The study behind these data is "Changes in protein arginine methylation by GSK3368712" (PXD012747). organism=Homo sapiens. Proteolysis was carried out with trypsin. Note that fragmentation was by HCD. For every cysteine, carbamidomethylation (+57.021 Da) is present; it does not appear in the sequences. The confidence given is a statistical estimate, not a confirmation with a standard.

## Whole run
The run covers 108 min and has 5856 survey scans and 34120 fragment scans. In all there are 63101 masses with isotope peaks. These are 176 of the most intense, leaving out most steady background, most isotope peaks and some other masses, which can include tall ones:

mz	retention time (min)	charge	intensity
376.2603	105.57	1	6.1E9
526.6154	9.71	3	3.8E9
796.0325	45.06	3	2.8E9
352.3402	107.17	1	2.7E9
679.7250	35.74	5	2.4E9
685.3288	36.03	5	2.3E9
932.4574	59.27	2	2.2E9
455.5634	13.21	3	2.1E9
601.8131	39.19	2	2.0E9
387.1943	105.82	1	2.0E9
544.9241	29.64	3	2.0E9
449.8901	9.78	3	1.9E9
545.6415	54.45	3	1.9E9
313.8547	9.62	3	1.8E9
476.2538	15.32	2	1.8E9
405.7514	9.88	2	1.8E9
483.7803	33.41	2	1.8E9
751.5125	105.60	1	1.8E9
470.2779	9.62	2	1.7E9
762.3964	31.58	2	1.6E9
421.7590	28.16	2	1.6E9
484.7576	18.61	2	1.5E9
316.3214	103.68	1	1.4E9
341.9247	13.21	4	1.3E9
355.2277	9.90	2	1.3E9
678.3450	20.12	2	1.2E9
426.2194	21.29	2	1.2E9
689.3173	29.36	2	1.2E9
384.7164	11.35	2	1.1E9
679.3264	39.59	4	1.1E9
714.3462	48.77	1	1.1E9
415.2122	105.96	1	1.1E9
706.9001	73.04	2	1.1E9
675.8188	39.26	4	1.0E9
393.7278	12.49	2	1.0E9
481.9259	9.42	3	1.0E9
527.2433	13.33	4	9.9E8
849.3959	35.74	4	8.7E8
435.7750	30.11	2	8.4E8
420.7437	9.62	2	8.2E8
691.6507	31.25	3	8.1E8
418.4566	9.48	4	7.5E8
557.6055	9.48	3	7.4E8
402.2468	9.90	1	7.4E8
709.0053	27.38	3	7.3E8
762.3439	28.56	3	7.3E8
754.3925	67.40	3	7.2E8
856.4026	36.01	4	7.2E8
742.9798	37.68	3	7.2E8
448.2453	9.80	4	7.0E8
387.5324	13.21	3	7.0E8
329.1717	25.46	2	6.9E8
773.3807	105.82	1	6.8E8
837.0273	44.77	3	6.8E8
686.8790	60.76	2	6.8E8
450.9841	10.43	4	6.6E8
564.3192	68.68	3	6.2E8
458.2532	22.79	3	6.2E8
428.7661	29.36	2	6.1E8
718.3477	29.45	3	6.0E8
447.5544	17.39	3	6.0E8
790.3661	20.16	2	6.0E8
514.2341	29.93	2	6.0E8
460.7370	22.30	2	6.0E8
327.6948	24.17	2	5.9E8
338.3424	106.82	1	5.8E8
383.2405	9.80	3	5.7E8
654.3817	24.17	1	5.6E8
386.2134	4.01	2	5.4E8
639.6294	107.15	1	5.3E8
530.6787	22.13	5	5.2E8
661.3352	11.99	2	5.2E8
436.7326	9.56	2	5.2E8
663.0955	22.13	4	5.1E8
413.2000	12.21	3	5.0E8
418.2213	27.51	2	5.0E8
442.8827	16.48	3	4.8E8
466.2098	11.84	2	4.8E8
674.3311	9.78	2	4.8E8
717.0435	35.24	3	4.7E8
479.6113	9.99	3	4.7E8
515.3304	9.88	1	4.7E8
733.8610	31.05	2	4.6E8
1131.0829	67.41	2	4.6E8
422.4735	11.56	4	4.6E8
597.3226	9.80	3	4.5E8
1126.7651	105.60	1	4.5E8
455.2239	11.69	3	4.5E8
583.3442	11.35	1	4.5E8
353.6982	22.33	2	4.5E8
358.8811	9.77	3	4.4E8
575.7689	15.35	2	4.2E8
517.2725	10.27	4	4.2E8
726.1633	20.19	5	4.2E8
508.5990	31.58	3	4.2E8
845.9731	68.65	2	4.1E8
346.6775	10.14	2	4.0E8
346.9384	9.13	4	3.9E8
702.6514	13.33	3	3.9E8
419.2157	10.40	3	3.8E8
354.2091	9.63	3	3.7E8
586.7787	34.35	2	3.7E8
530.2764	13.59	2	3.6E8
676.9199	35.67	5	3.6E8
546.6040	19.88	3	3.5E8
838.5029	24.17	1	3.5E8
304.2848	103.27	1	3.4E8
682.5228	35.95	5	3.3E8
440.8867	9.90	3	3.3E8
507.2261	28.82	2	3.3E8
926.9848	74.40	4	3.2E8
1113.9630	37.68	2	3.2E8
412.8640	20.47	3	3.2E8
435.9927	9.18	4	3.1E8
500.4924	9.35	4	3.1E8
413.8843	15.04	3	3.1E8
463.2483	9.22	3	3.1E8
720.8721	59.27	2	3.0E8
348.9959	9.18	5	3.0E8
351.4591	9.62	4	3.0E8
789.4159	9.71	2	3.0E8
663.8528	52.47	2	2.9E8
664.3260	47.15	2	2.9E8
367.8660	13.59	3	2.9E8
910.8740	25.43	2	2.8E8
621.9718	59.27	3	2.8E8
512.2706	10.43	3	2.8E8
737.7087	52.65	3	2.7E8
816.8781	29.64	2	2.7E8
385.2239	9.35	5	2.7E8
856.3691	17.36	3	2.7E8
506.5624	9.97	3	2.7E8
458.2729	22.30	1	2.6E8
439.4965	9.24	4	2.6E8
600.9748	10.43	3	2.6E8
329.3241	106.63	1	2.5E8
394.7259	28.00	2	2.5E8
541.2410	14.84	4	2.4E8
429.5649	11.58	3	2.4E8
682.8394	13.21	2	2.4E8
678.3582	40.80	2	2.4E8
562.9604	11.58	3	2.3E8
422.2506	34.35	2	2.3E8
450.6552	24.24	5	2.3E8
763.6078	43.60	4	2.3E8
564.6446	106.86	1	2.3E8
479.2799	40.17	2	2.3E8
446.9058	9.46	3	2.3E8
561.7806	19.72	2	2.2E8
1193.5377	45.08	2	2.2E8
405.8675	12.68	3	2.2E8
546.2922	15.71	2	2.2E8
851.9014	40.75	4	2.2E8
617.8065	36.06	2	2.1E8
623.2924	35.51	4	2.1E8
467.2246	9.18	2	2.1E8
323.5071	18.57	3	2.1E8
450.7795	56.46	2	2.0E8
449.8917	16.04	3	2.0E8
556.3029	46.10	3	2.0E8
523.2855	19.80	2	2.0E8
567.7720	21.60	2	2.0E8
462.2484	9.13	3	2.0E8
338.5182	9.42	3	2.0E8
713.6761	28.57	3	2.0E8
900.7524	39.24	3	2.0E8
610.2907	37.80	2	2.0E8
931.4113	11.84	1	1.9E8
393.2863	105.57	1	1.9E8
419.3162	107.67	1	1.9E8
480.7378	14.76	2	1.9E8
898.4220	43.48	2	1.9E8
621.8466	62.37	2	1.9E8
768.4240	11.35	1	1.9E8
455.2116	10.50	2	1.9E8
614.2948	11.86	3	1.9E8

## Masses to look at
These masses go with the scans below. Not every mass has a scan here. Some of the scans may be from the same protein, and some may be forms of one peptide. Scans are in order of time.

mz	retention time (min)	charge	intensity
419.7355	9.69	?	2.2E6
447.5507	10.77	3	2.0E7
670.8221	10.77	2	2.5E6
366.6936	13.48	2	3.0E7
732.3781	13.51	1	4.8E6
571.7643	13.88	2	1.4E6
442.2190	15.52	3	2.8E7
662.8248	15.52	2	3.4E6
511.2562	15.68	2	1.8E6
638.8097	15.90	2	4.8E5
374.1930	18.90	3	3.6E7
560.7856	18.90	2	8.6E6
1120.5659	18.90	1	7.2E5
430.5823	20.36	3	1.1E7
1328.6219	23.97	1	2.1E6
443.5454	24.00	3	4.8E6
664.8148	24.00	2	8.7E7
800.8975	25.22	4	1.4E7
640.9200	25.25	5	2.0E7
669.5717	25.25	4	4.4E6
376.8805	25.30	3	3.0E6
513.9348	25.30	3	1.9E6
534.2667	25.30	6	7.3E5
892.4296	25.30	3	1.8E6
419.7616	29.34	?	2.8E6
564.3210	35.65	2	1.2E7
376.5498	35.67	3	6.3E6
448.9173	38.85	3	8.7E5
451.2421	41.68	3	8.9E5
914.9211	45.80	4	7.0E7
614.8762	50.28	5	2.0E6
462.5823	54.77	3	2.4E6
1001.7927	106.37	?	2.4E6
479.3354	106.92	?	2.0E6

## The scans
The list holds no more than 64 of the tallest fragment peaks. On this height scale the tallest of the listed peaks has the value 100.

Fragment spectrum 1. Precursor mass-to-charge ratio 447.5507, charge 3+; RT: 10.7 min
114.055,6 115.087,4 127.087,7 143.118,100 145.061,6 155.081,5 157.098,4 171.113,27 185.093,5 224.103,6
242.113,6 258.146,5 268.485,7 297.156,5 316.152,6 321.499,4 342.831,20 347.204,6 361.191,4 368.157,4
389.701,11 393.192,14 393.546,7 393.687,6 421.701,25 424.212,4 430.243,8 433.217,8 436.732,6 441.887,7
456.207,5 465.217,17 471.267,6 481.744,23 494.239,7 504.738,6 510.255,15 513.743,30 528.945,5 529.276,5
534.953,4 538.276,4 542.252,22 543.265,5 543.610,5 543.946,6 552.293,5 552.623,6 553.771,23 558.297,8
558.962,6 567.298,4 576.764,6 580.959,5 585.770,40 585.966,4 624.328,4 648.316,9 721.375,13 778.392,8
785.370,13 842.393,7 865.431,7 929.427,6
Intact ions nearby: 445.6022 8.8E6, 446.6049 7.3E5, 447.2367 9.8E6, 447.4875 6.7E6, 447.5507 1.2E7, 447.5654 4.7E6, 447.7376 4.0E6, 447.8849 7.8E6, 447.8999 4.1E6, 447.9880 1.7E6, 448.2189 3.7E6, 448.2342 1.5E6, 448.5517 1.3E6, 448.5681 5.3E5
Marked peaks:
347.204  y3+ +ASR[+14.0157]
494.239  y4+ +M[+15.9949]
316.152  y5++ +H
785.370  y7+ +PG
393.192  y7++
842.393  y8+ +G
421.701  y8++
929.427  y9+ +S
465.217  y9++
513.743  y10++ +P
542.252  y11++ +G
585.770  y12++ +S
171.113  b2+ +GL
258.146  b3+ +S
424.212  b10++
576.764  b13++ +M[+15.9949]AS
430.243  y4-CH4SO+
567.298  y5-CH4SO+
721.375  y7-CH4SO+
361.191  y7-CH4SO++
778.392  y8-CH4SO+
389.701  y8-CH4SO++
865.431  y9-CH4SO+
433.217  y9-CH4SO++
456.207  y9-H2O++
481.744  y10-CH4SO++
504.738  y10-H2O++
510.255  y11-CH4SO++
553.771  y12-CH4SO++
297.156  b4-H2O+
143.118  a2+
127.087  int(GP-CO)
145.061  int(SG)
155.081  int(GP)
157.098  int(PS-CO)
185.093  int(PS)
224.103  int(SGP-H2O)
242.113  int(SGP)
Match: GLSGPSGPGHM[+15.9949]ASR[+14.0157]
Confidence: 99%
Lower-ranked matches: none found
From: Scaffold attachment factor B2 (SAFB2, Q14151)

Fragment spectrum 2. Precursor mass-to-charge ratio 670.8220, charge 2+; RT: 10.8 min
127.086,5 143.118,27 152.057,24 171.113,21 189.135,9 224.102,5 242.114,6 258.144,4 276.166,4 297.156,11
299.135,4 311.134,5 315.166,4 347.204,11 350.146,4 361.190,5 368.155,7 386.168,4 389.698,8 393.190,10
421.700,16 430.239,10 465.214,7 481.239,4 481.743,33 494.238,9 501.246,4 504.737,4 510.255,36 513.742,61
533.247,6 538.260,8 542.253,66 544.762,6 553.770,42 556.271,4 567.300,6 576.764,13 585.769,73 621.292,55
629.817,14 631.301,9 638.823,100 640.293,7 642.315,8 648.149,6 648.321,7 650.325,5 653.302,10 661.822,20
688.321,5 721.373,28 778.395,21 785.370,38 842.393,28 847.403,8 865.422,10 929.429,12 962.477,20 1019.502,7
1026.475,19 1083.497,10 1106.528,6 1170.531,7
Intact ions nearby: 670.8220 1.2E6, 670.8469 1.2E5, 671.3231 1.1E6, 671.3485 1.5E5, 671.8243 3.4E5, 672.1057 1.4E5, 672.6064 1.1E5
The same neutral mass as scan 1, in a different charge state and at about the same time. Shared peaks include that scan's y7++, y8+, y8++, y9+, y9++, y10++, y11++ and y12++.
Marked peaks:
189.135  y1+ +R[+14.0157]
276.166  y2+ +S
347.204  y3+ +A
494.238  y4+ +M[+15.9949]
631.301  y5+ +H
688.321  y6+ +G
785.370  y7+ +P
393.190  y7++
842.393  y8+ +G
421.700  y8++
929.429  y9+ +S
465.214  y9++
1026.475  y10+ +P
513.742  y10++
1083.497  y11+ +G
542.253  y11++
1170.531  y12+ +S
585.769  y12++
642.315  y13++ +L
171.113  b2+ +GL
258.144  b3+ +S
315.166  b4+ +G
556.271  b7+ +PSG
847.403  b10+ +PGH
533.247  b12++ +M[+15.9949]A
576.764  b13++ +S
430.239  y4-CH4SO+
567.300  y5-CH4SO+
721.373  y7-CH4SO+
361.190  y7-CH4SO++
778.395  y8-CH4SO+
389.698  y8-CH4SO++
865.422  y9-CH4SO+
962.477  y10-CH4SO+
481.743  y10-CH4SO++
504.737  y10-H2O++
1019.502  y11-CH4SO+
510.255  y11-CH4SO++
1106.528  y12-CH4SO+
553.770  y12-CH4SO++
297.156  b4-H2O+
481.239  b6-H2O+
538.260  b7-H2O+
143.118  a2+
638.823  parent-CH4SO++
661.822  parent-H2O++
224.102  int(SGP-H2O)
242.114  int(SGP)
299.135  int(GPSG)
Match: GLSGPSGPGHM[+15.9949]ASR[+14.0157]
Confidence: 99%
Lower-ranked matches: none found
From: Scaffold attachment factor B2 (SAFB2, Q14151)

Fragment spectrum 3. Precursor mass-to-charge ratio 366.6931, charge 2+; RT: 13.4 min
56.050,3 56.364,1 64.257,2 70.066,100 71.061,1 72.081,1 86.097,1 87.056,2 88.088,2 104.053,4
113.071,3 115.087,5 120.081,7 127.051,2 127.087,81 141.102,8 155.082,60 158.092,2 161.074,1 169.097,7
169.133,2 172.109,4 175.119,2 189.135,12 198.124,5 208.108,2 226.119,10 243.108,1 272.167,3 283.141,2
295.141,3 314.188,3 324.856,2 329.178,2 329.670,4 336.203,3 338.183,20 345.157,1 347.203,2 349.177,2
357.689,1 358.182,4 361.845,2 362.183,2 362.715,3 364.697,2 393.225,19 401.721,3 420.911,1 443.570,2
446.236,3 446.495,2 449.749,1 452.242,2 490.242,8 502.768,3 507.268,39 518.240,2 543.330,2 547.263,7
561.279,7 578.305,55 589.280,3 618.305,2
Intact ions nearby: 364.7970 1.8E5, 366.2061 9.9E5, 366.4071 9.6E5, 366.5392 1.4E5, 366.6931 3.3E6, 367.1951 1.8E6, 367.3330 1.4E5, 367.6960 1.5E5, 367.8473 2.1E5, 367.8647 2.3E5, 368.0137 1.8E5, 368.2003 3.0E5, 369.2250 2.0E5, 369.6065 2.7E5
Marked peaks:
189.135  y1+ +R[+14.0157]
336.203  y2+ +F
393.225  y3+ +G
507.268  y4+ +N
578.305  y5+ +A
338.183  y6++ +P
155.082  b2+ +GP
226.119  b3+ +A
172.109  y1-NH3+
490.242  y4-NH3+
561.279  y5-NH3+
329.670  y6-NH3++
208.108  b3-H2O+
127.087  a2+
198.124  a3+
357.689  parent-H2O++
358.182  parent-NH3++
141.102  int(PA-CO)
169.097  int(PA)
243.108  int(ANG)
283.141  int(PAN)
70.066  Imm-P
87.056  Imm-N
120.081  Imm-F
Match: GPANGFR[+14.0157]
Confidence: 99%
Lower-ranked matches: none found
From: Caprin-1 (CAPRIN1, Q14444)

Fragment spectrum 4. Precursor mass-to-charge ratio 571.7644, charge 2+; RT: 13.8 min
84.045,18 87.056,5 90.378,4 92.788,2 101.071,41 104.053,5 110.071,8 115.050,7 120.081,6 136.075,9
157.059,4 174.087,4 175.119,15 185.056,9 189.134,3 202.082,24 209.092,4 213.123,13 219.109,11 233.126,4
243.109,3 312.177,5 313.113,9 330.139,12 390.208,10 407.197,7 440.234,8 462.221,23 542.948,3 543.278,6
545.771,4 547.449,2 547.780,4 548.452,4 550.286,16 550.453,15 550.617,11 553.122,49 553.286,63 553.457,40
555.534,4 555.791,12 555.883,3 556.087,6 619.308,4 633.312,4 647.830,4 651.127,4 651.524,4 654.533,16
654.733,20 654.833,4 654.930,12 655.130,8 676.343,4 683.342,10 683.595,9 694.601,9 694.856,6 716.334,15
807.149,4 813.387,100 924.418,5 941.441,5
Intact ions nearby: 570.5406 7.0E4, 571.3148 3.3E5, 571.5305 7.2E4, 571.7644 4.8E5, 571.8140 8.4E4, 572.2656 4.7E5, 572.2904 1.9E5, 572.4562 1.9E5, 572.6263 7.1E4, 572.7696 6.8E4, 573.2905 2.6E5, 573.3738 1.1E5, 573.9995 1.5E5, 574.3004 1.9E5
Marked peaks:
189.134  y1+ +R[+14.0157]
390.208  y3+ +NS
716.334  y5+ +YY
813.387  y6+ +P
407.197  y6++
941.441  y7+ +Q
202.082  b2+ +SN
330.139  b3+ +Q
924.418  y7-NH3+
462.221  y7-H2O++
185.056  b2-NH3+
313.113  b3-NH3+
174.087  a2+
84.045  Imm-Q-NH3
87.056  Imm-N
101.071  Imm-Q
136.075  Imm-Y
Match: SNQPYYNSR[+14.0157]
Confidence: 99%
Lower-ranked matches: none found
From: Caprin-1 (CAPRIN1, Q14444)

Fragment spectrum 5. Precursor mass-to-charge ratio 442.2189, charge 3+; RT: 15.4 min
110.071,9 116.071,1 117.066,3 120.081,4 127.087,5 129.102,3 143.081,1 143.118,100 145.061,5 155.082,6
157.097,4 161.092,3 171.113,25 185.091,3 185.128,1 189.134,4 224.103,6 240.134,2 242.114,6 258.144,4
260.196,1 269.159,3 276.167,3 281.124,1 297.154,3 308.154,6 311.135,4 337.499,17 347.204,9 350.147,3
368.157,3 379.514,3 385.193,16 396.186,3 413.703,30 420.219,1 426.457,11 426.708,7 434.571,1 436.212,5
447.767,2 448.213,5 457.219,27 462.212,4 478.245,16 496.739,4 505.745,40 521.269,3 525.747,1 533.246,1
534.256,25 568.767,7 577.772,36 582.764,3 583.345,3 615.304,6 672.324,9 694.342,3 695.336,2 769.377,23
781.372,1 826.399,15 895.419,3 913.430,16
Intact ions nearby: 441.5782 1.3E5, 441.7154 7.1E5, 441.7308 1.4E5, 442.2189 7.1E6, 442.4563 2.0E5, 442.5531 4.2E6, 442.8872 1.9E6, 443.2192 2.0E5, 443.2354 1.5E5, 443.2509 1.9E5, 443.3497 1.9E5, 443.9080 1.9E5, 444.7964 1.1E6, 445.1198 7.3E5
Against scan 2, this peptide measures about 15.99 Da lighter. Recurring here: scan 2's b2+, b3+, y1+, y2+ and y3+. Moved by the same mass, divided by the ion's charge: scan 2's b13++ to 568.767, y4+ to 478.245, y5+ to 615.304, y6+ to 672.324, y7+ to 769.377.
Marked peaks:
189.134  y1+ +R[+14.0157]
276.167  y2+ +S
347.204  y3+ +A
478.245  y4+ +M
615.304  y5+ +H
308.154  y5++
672.324  y6+ +G
769.377  y7+ +P
385.193  y7++
826.399  y8+ +G
413.703  y8++
913.430  y9+ +S
457.219  y9++
505.745  y10++ +P
534.256  y11++ +G
577.772  y12++ +S
171.113  b2+ +GL
258.144  b3+ +S
568.767  b13++
895.419  y9-H2O+
448.213  y9-H2O++
496.739  y10-H2O++
525.747  y11-NH3++
240.134  b3-H2O+
297.154  b4-H2O+
143.118  a2+
436.212  parent-H2O+++
117.066  int(SG-CO)
127.087  int(GP-CO)
145.061  int(SG)
155.082  int(GP)
157.097  int(PS-CO)
185.091  int(PS)
224.103  int(SGP-H2O)
242.114  int(SGP)
396.186  int(PSGPG)
533.246  int(PSGPGH)
110.071  Imm-H
Match: GLSGPSGPGHMASR[+14.0157]
Confidence: 99%
Lower-ranked matches: none found
From: Scaffold attachment factor B2 (SAFB2, Q14151)

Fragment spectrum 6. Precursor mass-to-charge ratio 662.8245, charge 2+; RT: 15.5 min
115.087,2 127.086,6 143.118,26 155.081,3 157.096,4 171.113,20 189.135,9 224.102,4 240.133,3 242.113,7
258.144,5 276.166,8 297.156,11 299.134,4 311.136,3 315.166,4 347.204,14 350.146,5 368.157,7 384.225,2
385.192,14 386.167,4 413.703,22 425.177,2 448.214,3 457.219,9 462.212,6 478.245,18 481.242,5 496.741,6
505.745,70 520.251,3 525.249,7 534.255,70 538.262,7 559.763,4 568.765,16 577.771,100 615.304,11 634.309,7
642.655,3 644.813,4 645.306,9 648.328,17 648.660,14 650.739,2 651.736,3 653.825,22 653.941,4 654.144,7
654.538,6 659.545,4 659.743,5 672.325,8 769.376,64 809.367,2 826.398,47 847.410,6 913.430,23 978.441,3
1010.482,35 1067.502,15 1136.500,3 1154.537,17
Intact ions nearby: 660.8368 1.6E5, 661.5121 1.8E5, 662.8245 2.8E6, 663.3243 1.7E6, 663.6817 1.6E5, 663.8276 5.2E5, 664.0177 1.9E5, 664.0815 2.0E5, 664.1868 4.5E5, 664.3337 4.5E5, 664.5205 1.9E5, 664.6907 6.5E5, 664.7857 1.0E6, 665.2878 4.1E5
Same neutral mass as scan 5, at another charge and at about the same time. Recurring here: scan 5's y7++, y8+, y8++, y9+, y9++, y10++, y11++ and y12++.
Marked peaks:
189.135  y1+ +R[+14.0157]
276.166  y2+ +S
347.204  y3+ +A
478.245  y4+ +M
615.304  y5+ +H
672.325  y6+ +G
769.376  y7+ +P
385.192  y7++
826.398  y8+ +G
413.703  y8++
913.430  y9+ +S
457.219  y9++
1010.482  y10+ +P
505.745  y10++
1067.502  y11+ +G
534.255  y11++
1154.537  y12+ +S
577.771  y12++
634.309  y13++ +L
171.113  b2+ +GL
258.144  b3+ +S
315.166  b4+ +G
847.410  b10+
978.441  b11+ +M
525.249  b12++ +A
568.765  b13++ +S
809.367  y8-NH3+
448.214  y9-H2O++
496.741  y10-H2O++
240.133  b3-H2O+
297.156  b4-H2O+
481.242  b6-H2O+
538.262  b7-H2O+
143.118  a2+
653.825  parent-H2O++
127.086  int(GP-CO)
155.081  int(GP)
224.102  int(SGP-H2O)
242.113  int(SGP)
299.134  int(GPSG)
Match: GLSGPSGPGHMASR[+14.0157]
Confidence: 99%
Lower-ranked matches: none found
From: Scaffold attachment factor B2 (SAFB2, Q14151)

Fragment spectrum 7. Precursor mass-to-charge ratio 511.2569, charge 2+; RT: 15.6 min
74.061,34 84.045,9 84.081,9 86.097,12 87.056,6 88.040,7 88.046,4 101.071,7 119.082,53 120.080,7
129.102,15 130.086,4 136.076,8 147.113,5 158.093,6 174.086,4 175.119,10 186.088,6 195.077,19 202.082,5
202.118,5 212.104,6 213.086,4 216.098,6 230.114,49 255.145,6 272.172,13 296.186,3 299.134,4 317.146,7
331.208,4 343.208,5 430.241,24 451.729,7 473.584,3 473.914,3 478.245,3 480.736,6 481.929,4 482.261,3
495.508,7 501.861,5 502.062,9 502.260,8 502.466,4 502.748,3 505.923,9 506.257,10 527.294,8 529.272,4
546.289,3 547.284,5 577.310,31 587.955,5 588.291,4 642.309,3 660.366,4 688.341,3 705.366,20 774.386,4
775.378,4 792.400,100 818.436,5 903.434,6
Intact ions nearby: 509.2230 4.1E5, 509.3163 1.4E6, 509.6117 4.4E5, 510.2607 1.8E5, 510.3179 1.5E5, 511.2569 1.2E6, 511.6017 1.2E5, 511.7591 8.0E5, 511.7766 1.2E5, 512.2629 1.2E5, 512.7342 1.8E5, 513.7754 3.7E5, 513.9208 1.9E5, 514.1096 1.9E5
Marked peaks:
175.119  y1+ +R
272.172  y2+ +P
343.208  y3+ +A
430.241  y4+ +S
577.310  y5+ +F
705.366  y6+ +Q
792.400  y7+ +S
230.114  b2+ +TQ
317.146  b3+ +S
158.093  y1-NH3+
255.145  y2-NH3+
688.341  y6-NH3+
774.386  y7-H2O+
775.378  y7-NH3+
903.434  y8-NH3+
451.729  y8-H2O++
212.104  b2-H2O+
213.086  b2-NH3+
299.134  b3-H2O+
74.061  a1+
202.118  a2+
502.748  parent-NH3++
216.098  int(QS)
84.045  Imm-Q-NH3
101.071  Imm-Q
120.080  Imm-F
Match: TQSQFSAPR
Confidence: 99%
Lower-ranked matches: none found
From: Caprin-1 (CAPRIN1, Q14444)

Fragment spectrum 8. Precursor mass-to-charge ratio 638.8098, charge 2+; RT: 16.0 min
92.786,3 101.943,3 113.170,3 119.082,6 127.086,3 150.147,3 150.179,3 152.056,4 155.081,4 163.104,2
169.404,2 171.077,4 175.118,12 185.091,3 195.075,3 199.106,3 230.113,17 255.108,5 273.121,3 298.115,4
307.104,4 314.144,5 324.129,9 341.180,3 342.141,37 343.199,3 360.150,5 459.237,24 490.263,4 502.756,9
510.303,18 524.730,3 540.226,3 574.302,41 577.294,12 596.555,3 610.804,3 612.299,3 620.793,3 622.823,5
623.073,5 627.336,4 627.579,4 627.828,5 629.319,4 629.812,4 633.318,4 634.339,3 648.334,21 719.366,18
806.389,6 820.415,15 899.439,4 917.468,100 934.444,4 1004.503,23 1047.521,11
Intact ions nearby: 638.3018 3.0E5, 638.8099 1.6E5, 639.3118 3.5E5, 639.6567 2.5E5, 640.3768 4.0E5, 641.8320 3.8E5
Marked peaks:
175.118  y1+ +R
490.263  y4+ +SLD
577.294  y5+ +S
648.334  y6+ +A
719.366  y7+ +A
820.415  y8+ +T
917.468  y9+ +P
459.237  y9++
1004.503  y10+ +S
502.756  y10++
273.121  b4+
360.150  b5+ +S
255.108  b4-H2O+
342.141  b5-H2O+
629.812  parent-H2O++
185.091  int(SP)
199.106  int(PT)
230.113  int(AAS)
341.180  int(PTAA)
Match: GGGTSPTAASSLDR
Confidence: 99%
Lower-ranked matches: none found
From: Zinc finger protein GLI1 (GLI1, P08151)

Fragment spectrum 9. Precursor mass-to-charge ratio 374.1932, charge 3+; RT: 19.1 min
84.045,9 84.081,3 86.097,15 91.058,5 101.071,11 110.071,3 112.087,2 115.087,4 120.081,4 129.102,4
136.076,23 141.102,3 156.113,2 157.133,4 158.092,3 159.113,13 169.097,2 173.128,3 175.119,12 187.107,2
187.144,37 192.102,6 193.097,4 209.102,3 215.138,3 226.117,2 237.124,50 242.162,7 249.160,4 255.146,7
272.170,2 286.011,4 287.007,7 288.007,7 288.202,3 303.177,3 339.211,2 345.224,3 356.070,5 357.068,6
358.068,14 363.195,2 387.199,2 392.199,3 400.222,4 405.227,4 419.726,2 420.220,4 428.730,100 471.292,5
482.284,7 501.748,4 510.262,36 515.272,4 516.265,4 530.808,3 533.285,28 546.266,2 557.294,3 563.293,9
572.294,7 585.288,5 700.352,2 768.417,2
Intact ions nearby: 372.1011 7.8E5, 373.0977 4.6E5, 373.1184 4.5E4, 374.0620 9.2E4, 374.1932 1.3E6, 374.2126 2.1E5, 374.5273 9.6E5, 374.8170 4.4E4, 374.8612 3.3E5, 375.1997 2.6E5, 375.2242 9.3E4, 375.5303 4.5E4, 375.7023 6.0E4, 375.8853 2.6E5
Marked peaks:
175.119  y1+ +R
272.170  y2+ +P
515.272  y4+ +GW
572.294  y5+ +G
400.222  y7++ +GR[+14.0157]
428.730  y8++ +G
510.262  y9++ +Y
158.092  y1-NH3+
255.146  y2-NH3+
363.195  y6-NH3++
420.220  y8-NH3++
501.748  y9-NH3++
237.124  a2+
112.087  Imm-R-NH3
136.076  Imm-Y
Match: TYGGR[+14.0157]GGWPR
Confidence: 99%
Lower-ranked matches: none found
From: Serine/arginine-rich splicing factor 9 (SRSF9, Q13242)

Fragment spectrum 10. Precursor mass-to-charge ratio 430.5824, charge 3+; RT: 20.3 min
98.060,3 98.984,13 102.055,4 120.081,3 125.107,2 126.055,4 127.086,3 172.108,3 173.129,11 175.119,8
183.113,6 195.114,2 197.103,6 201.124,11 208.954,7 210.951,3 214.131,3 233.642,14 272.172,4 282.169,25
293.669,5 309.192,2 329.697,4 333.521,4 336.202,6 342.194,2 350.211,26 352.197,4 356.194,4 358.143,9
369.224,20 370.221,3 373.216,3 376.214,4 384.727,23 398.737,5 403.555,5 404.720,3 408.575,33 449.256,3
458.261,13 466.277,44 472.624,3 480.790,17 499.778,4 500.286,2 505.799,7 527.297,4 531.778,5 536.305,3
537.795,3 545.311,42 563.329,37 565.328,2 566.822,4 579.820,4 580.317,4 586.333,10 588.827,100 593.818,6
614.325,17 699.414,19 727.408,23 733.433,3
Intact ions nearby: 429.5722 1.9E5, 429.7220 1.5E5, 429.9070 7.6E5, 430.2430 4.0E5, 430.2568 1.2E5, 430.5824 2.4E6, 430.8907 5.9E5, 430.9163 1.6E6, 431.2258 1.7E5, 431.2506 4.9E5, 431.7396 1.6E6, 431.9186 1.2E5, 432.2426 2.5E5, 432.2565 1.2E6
Marked peaks:
175.119  y1+ +R
272.172  y2+ +P
369.224  y3+ +P
466.277  y4+ +P
233.642  y4++
563.329  y5+ +P
282.169  y5++
733.433  y7+ +GL
480.790  y9++ +GR[+14.0157]
545.311  y10++ +E
588.827  y11++ +S
201.124  b2+ +LS
614.325  b6+
727.408  b7+ +L
352.197  y3-NH3+
536.305  y10-H2O++
579.820  y11-H2O++
580.317  y11-NH3++
183.113  b2-H2O+
173.129  a2+
586.333  a6+
699.414  a7+
195.114  int(PP)
102.055  Imm-E
Match: LSEGR[+14.0157]GLPPPPR
Confidence: 99%
Lower-ranked matches: none found
From: Scaffold attachment factor B2 (SAFB2, Q14151)

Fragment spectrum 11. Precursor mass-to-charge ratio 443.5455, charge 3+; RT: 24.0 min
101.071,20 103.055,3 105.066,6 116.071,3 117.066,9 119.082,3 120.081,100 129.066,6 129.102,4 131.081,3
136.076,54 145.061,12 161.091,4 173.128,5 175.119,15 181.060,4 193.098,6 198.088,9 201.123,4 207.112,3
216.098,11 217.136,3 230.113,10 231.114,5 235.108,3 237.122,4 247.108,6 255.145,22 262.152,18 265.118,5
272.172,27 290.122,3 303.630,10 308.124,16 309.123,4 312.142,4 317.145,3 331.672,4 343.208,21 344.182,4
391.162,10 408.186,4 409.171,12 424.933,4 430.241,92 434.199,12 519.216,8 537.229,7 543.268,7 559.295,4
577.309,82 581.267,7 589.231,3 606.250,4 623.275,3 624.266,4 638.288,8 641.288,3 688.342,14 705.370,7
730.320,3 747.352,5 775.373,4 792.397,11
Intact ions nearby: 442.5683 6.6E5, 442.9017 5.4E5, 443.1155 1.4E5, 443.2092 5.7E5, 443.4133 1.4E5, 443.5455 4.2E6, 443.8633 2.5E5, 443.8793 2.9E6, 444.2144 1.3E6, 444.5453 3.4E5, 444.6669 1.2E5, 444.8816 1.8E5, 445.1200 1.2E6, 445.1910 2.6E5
Relative to scan 7, the neutral mass is about 307.12 Da heavier. The peaks in common include scan 7's y1+, y2+, y3+, y4+, y5+, y6+ and y7+. Moved by the same mass: scan 7's b2+ to 537.229 (b5+ here), b3+ to 624.266 (b6+ here).
Marked peaks:
175.119  y1+ +R
272.172  y2+ +P
343.208  y3+ +A
430.241  y4+ +S
577.309  y5+ +F
705.370  y6+ +Q
792.397  y7+ +S
145.061  b2+ +SG
308.124  b3+ +Y
409.171  b4+ +T
537.229  b5+ +Q
624.266  b6+ +S
255.145  y2-NH3+
207.112  y4-NH3++
559.295  y5-H2O+
688.342  y6-NH3+
344.182  y6-H2O++
775.373  y7-NH3+
391.162  b4-H2O+
519.216  b5-H2O+
606.250  b6-H2O+
117.066  a2+
198.088  int(QS-H2O)
216.098  int(QS)
230.113  int(TQ)
235.108  int(FS)
237.122  int(YT-CO)
247.108  int(YT-H2O)
265.118  int(YT)
317.145  int(TQS)
101.071  Imm-Q
120.081  Imm-F
136.076  Imm-Y
Match: SGYTQSQFSAPR
Confidence: 99%
Lower-ranked matches: none found
From: Caprin-1 (CAPRIN1, Q14444)

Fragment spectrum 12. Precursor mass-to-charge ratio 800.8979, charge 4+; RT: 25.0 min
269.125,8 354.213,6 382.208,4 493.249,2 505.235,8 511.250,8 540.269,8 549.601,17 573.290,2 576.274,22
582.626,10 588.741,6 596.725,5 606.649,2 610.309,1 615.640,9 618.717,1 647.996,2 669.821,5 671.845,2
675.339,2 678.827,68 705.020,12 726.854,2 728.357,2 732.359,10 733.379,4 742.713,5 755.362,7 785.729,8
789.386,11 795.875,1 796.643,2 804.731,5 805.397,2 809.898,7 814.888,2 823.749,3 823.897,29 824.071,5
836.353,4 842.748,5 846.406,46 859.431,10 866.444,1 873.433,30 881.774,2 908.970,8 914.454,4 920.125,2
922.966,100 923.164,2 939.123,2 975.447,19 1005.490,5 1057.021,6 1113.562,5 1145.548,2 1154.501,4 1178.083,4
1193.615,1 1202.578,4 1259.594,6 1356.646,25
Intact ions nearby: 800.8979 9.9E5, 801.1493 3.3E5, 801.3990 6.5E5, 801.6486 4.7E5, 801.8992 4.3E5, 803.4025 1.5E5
Marked peaks:
505.235  y4+
576.274  y5+ +A
675.339  y6+ +V
732.359  y7+ +G
789.386  y8+ +G
846.406  y9+ +G
975.447  y10+ +E
1145.548  y12+ +GL
1202.578  y13+ +G
1259.594  y14+ +G
1356.646  y15+ +P
678.827  y15++
728.357  y16++ +V
805.397  y26+++
726.854  b16++
755.362  b17++ +G
823.897  b18++ +H
549.601  b18+++
873.433  b19++ +V
582.626  b19+++
922.966  b20++ +V
615.640  b20+++
647.996  b21+++ +P
1057.021  b24++ +GGG
705.020  b24+++
1113.562  b25++ +L
742.713  b25+++
1178.083  b26++ +E
785.729  b26+++
804.731  b27+++ +G
823.749  b28+++ +G
842.748  b29+++ +G
669.821  y15-H2O++
610.309  b14-H2O++
814.888  b18-H2O++
914.454  b20-NH3++
796.643  parent-NH3++++
269.125  int(PGGG)
382.208  int(PGGGL)
511.250  int(PGGGLE)
Match: GGVAGR[+28.0313]GGFAQGGHSQGHVVPGGGLEGGGVASQDR
Confidence: 70%
Lower-ranked matches: none found
From: Scaffold attachment factor B2 (SAFB2, Q14151), if the peptide is right

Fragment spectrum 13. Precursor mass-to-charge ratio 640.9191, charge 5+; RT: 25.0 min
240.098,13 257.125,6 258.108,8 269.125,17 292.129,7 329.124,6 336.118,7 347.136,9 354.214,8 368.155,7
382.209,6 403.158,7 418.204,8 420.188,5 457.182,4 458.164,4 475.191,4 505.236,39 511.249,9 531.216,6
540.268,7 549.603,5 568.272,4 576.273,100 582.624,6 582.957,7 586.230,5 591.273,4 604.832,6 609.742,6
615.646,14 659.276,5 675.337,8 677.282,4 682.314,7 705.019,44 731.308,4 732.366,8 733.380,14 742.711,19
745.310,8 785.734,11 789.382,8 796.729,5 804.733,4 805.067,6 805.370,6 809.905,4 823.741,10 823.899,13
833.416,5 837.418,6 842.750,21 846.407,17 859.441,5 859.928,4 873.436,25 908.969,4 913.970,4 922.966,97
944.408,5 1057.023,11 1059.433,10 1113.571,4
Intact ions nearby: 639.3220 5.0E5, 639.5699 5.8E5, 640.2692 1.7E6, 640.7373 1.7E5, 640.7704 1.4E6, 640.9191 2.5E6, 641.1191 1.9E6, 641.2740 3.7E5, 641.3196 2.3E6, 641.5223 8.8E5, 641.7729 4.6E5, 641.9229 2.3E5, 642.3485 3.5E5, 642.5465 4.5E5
Marked peaks:
418.204  y3+ +QDR
505.236  y4+ +S
576.273  y5+ +A
675.337  y6+ +V
732.366  y7+ +G
789.382  y8+ +G
846.407  y9+ +G
823.899  b18++
549.603  b18+++
873.436  b19++ +V
582.624  b19+++
922.966  b20++ +V
615.646  b20+++
1057.023  b24++
705.019  b24+++
1113.571  b25++ +L
742.711  b25+++
785.734  b26+++ +E
804.733  b27+++ +G
823.741  b28+++ +G
842.750  b29+++ +G
837.418  y18-H2O++
913.970  b20-H2O++
257.125  int(AQG)
269.125  int(PGGG)
382.209  int(PGGGL)
511.249  int(PGGGLE)
582.957  b19+++ 13C
805.067  b27+++ 13C
Match: GGVAGR[+28.0313]GGFAQGGHSQGHVVPGGGLEGGGVASQDR
Confidence: 30%
Lower-ranked matches: none found
From: Scaffold attachment factor B2 (SAFB2, Q14151), if the peptide is right

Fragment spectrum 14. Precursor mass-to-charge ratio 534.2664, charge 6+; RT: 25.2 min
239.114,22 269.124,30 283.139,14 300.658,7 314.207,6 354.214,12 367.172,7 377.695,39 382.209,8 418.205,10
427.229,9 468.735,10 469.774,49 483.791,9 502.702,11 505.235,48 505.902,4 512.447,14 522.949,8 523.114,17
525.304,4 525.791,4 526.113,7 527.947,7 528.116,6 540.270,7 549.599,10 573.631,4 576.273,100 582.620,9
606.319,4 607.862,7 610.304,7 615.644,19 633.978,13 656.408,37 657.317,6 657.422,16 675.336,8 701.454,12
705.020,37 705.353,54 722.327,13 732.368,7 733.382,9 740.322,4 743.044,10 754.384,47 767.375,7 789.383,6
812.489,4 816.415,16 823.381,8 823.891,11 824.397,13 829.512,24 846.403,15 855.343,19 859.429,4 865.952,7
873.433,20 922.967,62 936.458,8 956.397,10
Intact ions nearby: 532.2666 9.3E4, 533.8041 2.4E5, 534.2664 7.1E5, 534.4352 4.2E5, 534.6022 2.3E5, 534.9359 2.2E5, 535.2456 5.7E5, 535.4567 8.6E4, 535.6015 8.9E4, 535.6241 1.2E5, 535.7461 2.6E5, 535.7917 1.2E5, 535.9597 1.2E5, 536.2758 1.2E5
Marked peaks:
418.205  y3+ +QDR
505.235  y4+ +S
576.273  y5+ +A
675.336  y6+ +V
732.368  y7+ +G
789.383  y8+ +G
846.403  y9+ +G
823.891  b18++
549.599  b18+++
873.433  b19++ +V
582.620  b19+++
922.967  b20++ +V
615.644  b20+++
705.020  b24+++
610.304  b14-H2O++
269.124  int(PGGG)
382.209  int(PGGGL)
705.353  b24+++ 13C
824.397  b18++ 13C
Match: GGVAGR[+28.0313]GGFAQGGHSQGHVVPGGGLEGGGVASQDR
Confidence: 30%
Lower-ranked matches: none found
From: Scaffold attachment factor B2 (SAFB2, Q14151), if the peptide is right

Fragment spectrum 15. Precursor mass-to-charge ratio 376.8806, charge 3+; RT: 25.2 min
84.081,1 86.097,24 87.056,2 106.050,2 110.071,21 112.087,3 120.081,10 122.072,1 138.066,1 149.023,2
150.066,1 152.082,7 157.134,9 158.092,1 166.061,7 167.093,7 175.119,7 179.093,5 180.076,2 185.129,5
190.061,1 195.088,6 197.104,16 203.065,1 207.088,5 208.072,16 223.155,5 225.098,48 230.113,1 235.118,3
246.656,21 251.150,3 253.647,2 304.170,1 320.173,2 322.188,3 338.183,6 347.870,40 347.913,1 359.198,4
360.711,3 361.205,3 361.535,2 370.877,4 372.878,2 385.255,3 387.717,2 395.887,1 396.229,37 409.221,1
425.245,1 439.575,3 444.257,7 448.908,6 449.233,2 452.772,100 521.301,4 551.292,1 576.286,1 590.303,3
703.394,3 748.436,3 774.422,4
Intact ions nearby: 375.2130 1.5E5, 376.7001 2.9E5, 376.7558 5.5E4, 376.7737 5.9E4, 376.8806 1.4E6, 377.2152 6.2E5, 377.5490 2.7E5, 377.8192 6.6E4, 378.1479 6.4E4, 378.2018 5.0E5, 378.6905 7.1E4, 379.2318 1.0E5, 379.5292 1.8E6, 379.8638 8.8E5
Marked peaks:
175.119  y1+ +R
322.188  y2+ +F
246.656  y3++ +R[+14.0157]
304.170  y4++ +D
360.711  y5++ +L
396.229  y6++ +A
452.772  y7++ +L
521.301  y8++ +H
347.870  y8+++
225.098  b2+ +SH
338.183  b3+ +L
409.221  b4+ +A
158.092  y1-NH3+
590.303  y4-NH3+
703.394  y5-NH3+
774.422  y6-NH3+
387.717  y6-NH3++
444.257  y7-NH3++
207.088  b2-H2O+
320.173  b3-H2O+
197.104  a2+
370.877  parent-H2O+++
157.134  int(LA-CO)
185.129  int(LA)
223.155  int(HL-CO)
251.150  int(HL)
86.097  Imm-L/I
110.071  Imm-H
112.087  Imm-R-NH3
120.081  Imm-F
Match: SHLALDR[+14.0157]FR
Confidence: 99%
Lower-ranked matches: none found
From: Zinc finger C3H1 domain-containing protein (ZFC3H1, O60293)

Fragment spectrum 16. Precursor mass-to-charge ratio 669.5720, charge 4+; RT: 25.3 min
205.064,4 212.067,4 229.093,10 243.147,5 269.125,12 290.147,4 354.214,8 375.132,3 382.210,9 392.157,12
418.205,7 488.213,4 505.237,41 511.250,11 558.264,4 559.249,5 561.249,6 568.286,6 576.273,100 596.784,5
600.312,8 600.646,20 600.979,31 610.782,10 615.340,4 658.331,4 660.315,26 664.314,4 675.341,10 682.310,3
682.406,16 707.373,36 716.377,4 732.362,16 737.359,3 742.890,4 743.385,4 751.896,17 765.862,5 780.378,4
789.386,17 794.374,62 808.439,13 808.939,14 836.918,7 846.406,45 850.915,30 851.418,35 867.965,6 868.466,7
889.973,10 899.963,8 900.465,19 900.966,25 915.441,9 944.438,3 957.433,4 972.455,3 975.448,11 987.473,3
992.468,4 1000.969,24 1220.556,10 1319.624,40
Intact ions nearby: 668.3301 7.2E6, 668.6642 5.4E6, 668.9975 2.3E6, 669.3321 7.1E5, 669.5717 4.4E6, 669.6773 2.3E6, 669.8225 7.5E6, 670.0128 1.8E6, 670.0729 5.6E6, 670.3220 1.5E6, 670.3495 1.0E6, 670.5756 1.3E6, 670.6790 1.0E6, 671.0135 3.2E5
Marked peaks:
290.147  y2+ +DR
418.205  y3+ +Q
505.237  y4+ +S
576.273  y5+ +A
675.341  y6+ +V
732.362  y7+ +G
789.386  y8+ +G
846.406  y9+ +G
975.448  y10+ +E
561.249  b12++
1220.556  b13+ +V
610.782  b13++
1319.624  b14+ +V
660.315  b14++
737.359  b16++ +PG
765.862  b17++ +G
794.374  b18++ +G
850.915  b19++ +L
915.441  b20++ +E
972.455  b22++ +GG
1000.969  b23++ +G
488.213  y4-NH3+
558.264  y5-H2O+
559.249  y5-NH3+
957.433  y10-H2O+
269.125  int(PGGG)
382.210  int(PGGGL)
511.250  int(PGGGLE)
851.418  b19++ 13C
Match: GGFAQGGHSQGHVVPGGGLEGGGVASQDR
Confidence: 99%
Lower-ranked matches: none found
From: Scaffold attachment factor B2 (SAFB2, Q14151)

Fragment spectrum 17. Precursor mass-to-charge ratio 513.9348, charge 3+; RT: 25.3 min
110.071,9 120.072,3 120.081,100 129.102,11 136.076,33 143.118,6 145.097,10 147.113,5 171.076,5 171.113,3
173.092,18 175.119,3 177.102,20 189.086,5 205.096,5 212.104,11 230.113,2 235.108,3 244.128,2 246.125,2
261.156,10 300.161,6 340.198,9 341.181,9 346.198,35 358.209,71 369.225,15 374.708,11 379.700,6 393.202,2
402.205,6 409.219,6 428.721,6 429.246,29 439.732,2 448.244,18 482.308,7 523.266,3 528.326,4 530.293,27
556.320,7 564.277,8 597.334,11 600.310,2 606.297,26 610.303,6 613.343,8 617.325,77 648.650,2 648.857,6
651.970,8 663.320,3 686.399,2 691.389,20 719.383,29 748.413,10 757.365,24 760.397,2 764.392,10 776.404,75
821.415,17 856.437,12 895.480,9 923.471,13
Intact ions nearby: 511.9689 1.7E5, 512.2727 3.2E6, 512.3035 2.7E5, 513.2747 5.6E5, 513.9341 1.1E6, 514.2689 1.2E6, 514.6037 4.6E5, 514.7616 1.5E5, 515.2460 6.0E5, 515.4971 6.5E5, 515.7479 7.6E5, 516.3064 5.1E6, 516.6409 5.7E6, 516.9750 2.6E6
Marked peaks:
147.113  y1+ +K
261.156  y2+ +N
358.209  y3+ +P
429.246  y4+ +A
530.293  y5+ +T
617.325  y6+ +S
764.392  y7+ +F
821.415  y8+ +G
606.297  b6+
719.383  b7+ +L
776.404  b8+ +G
923.471  b9+ +F
129.102  y1-H2O+
244.128  y2-NH3+
340.198  y3-H2O+
341.181  y3-NH3+
300.161  y6-H2O++
402.205  y8-H2O++
523.266  y11-NH3++
379.700  b8-H2O++
691.389  a7+
748.413  a8+
895.480  a9+
143.118  int(GL-CO)
145.097  int(TA-CO)
171.076  int(ST-H2O)
171.113  int(GL)
173.092  int(TA)
177.102  int(GF-CO)
189.086  int(ST)
205.096  int(GF)
212.104  int(PN)
235.108  int(FS)
120.081  Imm-F
136.076  Imm-Y
Match: YSR[+14.0157]GAGLGFSTAPNK
Confidence: 99%
Lower-ranked matches: none found
From: Lysine-rich nucleolar protein 1 (KNOP1, Q1ED39)

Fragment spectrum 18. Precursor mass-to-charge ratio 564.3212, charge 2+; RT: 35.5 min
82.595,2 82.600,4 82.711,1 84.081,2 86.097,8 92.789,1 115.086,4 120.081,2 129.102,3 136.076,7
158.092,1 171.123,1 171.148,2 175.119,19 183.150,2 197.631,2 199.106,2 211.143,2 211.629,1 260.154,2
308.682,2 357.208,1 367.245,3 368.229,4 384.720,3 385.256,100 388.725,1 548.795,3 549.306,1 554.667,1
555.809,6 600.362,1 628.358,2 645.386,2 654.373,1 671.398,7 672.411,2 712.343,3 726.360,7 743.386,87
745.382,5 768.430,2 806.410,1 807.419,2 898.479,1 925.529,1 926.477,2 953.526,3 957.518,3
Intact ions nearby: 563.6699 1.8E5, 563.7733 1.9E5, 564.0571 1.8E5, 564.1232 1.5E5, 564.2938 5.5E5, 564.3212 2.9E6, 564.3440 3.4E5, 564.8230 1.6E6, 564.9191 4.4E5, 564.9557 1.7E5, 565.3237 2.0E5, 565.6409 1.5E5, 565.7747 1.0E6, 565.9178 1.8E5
Marked peaks:
175.119  y1+ +R
385.256  y3+ +PL
957.518  y9+
628.358  b6+
743.386  b7+ +D
953.526  b9+ +PL
158.092  y1-NH3+
367.245  y3-H2O+
368.229  y3-NH3+
726.360  b7-NH3+
600.362  a6+
925.529  a9+
555.809  parent-NH3++
183.150  int(PL-CO)
211.143  int(PL)
86.097  Imm-L/I
Match: R[+14.0157]GGMIVDPLR
Confidence: 90%
Lower-ranked matches: none found
From: Proteasome inhibitor PI31 subunit (PSMF1, Q92530)

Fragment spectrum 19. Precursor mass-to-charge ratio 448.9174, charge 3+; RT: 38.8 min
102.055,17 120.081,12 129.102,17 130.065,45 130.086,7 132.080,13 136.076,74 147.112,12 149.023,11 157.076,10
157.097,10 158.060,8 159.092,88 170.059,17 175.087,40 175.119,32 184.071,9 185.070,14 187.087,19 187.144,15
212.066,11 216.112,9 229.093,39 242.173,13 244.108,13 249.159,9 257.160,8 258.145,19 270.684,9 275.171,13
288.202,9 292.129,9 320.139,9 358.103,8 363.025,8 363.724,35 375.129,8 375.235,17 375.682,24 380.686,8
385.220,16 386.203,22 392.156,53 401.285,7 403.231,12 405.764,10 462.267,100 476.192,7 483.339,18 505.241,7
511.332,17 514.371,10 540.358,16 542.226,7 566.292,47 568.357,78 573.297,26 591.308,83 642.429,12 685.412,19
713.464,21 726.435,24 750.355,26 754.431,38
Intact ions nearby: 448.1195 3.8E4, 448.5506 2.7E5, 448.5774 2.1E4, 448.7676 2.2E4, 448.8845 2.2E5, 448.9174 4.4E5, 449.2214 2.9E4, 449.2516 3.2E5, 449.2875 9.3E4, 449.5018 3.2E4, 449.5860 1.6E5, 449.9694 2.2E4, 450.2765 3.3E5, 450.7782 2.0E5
Marked peaks:
175.119  y1+ +R
288.202  y2+ +L
375.235  y3+ +S
462.267  y4+ +S
591.308  y5+ +E
511.332  b5+
568.357  b6+ +G
754.431  b7+ +W
573.297  y5-H2O+
380.686  y6-NH3++
483.339  a5+
540.358  a6+
726.435  a7+
102.055  Imm-E
159.092  Imm-W
Match: LR[+14.0157]GGLGWESSLR
Confidence: 99%
Lower-ranked matches: none found
From: DNA (cytosine-5)-methyltransferase 3A (DNMT3A, Q9Y6K1)

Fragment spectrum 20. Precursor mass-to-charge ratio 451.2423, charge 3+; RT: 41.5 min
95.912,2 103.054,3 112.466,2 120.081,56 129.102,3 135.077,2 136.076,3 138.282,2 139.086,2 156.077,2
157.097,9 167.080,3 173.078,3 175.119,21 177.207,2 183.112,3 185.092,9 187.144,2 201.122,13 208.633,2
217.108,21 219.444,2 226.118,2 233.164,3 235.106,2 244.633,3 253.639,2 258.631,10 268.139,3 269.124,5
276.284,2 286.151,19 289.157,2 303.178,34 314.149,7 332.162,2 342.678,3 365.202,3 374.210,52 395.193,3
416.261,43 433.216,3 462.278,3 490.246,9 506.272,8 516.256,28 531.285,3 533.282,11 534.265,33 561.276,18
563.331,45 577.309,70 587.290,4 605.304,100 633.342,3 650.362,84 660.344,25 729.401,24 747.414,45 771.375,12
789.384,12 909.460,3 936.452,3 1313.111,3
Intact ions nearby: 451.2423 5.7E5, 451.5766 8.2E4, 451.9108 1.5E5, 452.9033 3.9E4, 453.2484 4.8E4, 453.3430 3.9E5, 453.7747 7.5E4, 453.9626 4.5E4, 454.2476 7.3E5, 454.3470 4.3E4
Marked peaks:
175.119  y1+ +R
303.178  y2+ +Q
416.261  y3+ +I
208.633  y3++
563.331  y4+ +F
650.362  y5+ +S
747.414  y6+ +P
374.210  y6++
286.151  b2+ +DR[+14.0157]
433.216  b3+ +F
534.265  b4+ +T
605.304  b5+ +A
789.384  b7+ +PS
395.193  b7++
936.452  b8+ +F
633.342  y5-NH3+
729.401  y6-H2O+
365.202  y6-H2O++
268.139  b2-H2O+
269.124  b2-NH3+
516.256  b4-H2O+
258.631  b4-H2O++
587.290  b5-H2O+
342.678  b6-H2O++
771.375  b7-H2O+
506.272  a4+
577.309  a5+
157.097  int(PS-CO)
167.080  int(PS-H2O)
185.092  int(PS)
235.106  int(SF)
314.149  int(PSF-H2O)
332.162  int(PSF)
120.081  Imm-F
Match: DR[+14.0157]FTAPSFIQR
Confidence: 99%
Lower-ranked matches: none found
From: Low-density lipoprotein receptor class A domain-containing protein 4 (LDLRAD4, O15165)

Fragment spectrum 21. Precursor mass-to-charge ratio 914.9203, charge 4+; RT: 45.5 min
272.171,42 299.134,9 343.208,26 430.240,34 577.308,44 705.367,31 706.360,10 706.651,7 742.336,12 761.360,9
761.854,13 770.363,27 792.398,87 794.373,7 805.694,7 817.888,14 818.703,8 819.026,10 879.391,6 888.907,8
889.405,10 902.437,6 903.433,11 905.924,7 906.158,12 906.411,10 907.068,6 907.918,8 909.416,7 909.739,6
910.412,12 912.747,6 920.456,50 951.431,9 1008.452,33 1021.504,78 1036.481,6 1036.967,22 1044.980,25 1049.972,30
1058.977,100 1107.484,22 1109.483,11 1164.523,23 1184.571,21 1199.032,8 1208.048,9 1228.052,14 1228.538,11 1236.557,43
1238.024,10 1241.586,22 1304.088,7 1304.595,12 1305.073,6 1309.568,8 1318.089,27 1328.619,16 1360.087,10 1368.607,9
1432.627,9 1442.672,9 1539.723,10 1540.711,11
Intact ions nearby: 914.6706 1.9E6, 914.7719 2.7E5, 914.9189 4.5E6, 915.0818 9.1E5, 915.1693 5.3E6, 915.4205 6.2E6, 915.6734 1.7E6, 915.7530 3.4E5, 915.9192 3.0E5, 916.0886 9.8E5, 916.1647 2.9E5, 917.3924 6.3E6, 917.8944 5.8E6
Marked peaks:
272.171  y2+ +PR
343.208  y3+ +A
430.240  y4+ +S
577.308  y5+ +F
705.367  y6+ +Q
792.398  y7+ +S
920.456  y8+ +Q
1021.504  y9+ +T
1184.571  y10+ +Y
1241.586  y11+ +G
1328.619  y12+ +S
1442.672  y13+ +N
1539.723  y14+ +P
770.363  y14++
706.651  b20+++
879.391  b25+++
903.433  y8-NH3+
761.360  y14-H2O++
761.854  y14-NH3++
1228.052  b24-H2O++
1228.538  b24-NH3++
1309.568  b25-H2O++
1360.087  b26-H2O++
910.412  parent-H2O++++
299.134  int(P[+15.9949]AN)
Match: GP[+15.9949]ANGFRGGYDGYRPSFSNTPNSGYTQSQFSAPR
Confidence: 15%
Lower-ranked matches: GPANGFRGGYDGYRP[+15.9949]SFSNTPNSGYTQSQFSAPR (confidence 15%)
Localization is not certain.
From: Caprin-1 (CAPRIN1, Q14444), if the peptide is right

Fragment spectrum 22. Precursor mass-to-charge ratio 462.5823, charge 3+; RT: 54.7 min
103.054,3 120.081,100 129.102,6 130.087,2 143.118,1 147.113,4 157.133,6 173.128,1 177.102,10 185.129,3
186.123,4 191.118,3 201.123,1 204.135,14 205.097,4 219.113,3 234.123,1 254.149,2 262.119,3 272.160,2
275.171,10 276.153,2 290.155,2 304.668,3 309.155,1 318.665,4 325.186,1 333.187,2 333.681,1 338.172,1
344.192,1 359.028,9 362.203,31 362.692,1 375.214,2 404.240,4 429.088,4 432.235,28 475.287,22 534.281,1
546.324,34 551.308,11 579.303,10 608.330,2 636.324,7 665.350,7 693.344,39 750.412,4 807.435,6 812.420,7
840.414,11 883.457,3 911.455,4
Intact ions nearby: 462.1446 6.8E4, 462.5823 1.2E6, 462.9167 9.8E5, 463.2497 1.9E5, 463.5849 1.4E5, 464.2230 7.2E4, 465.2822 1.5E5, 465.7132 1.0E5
Marked peaks:
147.113  y1+ +K
204.135  y2+ +G
275.171  y3+ +A
362.203  y4+ +S
475.287  y5+ +I
546.324  y6+ +A
750.412  y8+ +GF
807.435  y9+ +G
375.214  b3+ +R[+14.0157]GF
432.235  b4+ +G
579.303  b5+ +F
290.155  b5++
636.324  b6+ +G
318.665  b6++
693.344  b7+ +G
840.414  b8+ +F
911.455  b9+ +A
129.102  y1-H2O+
130.087  y1-NH3+
186.123  y2-H2O+
344.192  y4-H2O+
338.172  b7-H2O++
404.240  a4+
551.308  a5+
608.330  a6+
665.350  a7+
812.420  a8+
883.457  a9+
157.133  int(AI-CO)
173.128  int(IS-CO)
177.102  int(GF-CO)
185.129  int(AI)
191.118  int(FA-CO)
201.123  int(IS)
205.097  int(GF)
219.113  int(FA)
254.149  int(AIS-H2O)
262.119  int(GFG)
272.160  int(AIS)
120.081  Imm-F
Match: R[+14.0157]GFGFGGFAISAGK
Confidence: 99%
Lower-ranked matches: none found
From: ATP-dependent RNA helicase DDX42 (DDX42, Q86XP3)

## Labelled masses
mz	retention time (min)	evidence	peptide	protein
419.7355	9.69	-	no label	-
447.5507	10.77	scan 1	GLSGPSGPGHM[+15.9949]ASR[+14.0157]	SAFB2
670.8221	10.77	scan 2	GLSGPSGPGHM[+15.9949]ASR[+14.0157]	SAFB2
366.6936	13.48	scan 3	GPANGFR[+14.0157]	CAPRIN1
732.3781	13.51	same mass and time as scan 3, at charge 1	GPANGFR[+14.0157]	CAPRIN1
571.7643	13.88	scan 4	SNQPYYNSR[+14.0157]	CAPRIN1
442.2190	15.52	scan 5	GLSGPSGPGHMASR[+14.0157]	SAFB2
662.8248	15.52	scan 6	GLSGPSGPGHMASR[+14.0157]	SAFB2
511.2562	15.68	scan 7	TQSQFSAPR	CAPRIN1
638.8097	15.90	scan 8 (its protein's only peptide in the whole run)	GGGTSPTAASSLDR	GLI1 (rests on one peptide)
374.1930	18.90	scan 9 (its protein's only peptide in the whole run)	TYGGR[+14.0157]GGWPR	SRSF9 (rests on one peptide)
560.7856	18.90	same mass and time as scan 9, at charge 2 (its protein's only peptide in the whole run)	TYGGR[+14.0157]GGWPR	SRSF9 (rests on one peptide)
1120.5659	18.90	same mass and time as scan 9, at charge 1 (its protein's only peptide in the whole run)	TYGGR[+14.0157]GGWPR	SRSF9 (rests on one peptide)
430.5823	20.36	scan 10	LSEGR[+14.0157]GLPPPPR	SAFB2
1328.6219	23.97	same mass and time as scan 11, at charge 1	SGYTQSQFSAPR	CAPRIN1
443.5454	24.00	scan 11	SGYTQSQFSAPR	CAPRIN1
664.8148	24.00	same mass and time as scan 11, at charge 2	SGYTQSQFSAPR	CAPRIN1
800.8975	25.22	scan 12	GGVAGR[+28.0313]GGFAQGGHSQGHVVPGGGLEGGGVASQDR (uncertain)	SAFB2, if the peptide is right
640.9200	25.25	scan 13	GGVAGR[+28.0313]GGFAQGGHSQGHVVPGGGLEGGGVASQDR (only a guess)	SAFB2, if the peptide is right
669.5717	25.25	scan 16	GGFAQGGHSQGHVVPGGGLEGGGVASQDR	SAFB2
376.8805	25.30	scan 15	SHLALDR[+14.0157]FR	ZFC3H1
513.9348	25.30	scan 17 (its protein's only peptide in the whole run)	YSR[+14.0157]GAGLGFSTAPNK	KNOP1 (rests on one peptide)
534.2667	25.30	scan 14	GGVAGR[+28.0313]GGFAQGGHSQGHVVPGGGLEGGGVASQDR (only a guess)	SAFB2, if the peptide is right
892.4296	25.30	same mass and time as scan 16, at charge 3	GGFAQGGHSQGHVVPGGGLEGGGVASQDR	SAFB2
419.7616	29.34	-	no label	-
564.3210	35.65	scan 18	R[+14.0157]GGMIVDPLR	PSMF1
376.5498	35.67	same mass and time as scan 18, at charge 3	R[+14.0157]GGMIVDPLR	PSMF1
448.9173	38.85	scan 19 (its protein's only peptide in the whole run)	LR[+14.0157]GGLGWESSLR	DNMT3A (rests on one peptide)
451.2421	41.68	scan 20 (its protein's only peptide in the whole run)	DR[+14.0157]FTAPSFIQR	LDLRAD4 (rests on one peptide)
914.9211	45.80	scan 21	GP[+15.9949]ANGFRGGYDGYRPSFSNTPNSGYTQSQFSAPR (only a guess)	CAPRIN1, if the peptide is right
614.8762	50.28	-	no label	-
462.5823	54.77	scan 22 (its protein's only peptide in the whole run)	R[+14.0157]GFGFGGFAISAGK	DDX42 (rests on one peptide)
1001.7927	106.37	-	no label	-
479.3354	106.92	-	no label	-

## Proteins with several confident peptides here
- Scans 1, 2, 5, 6, 10 and 16: 3 peptides of Scaffold attachment factor B2 (SAFB2, Q14151). These scans cover residues 831-842, 884-897 and 904-932 of its 953 residues. Scans 12, 13 and 14 may belong here too.
- Scans 3, 4, 7 and 11: 4 peptides of Caprin-1 (CAPRIN1, Q14444). These scans cover residues 600-608, 627-633 and 649-660 of its 709 residues. Scan 21 may belong here too.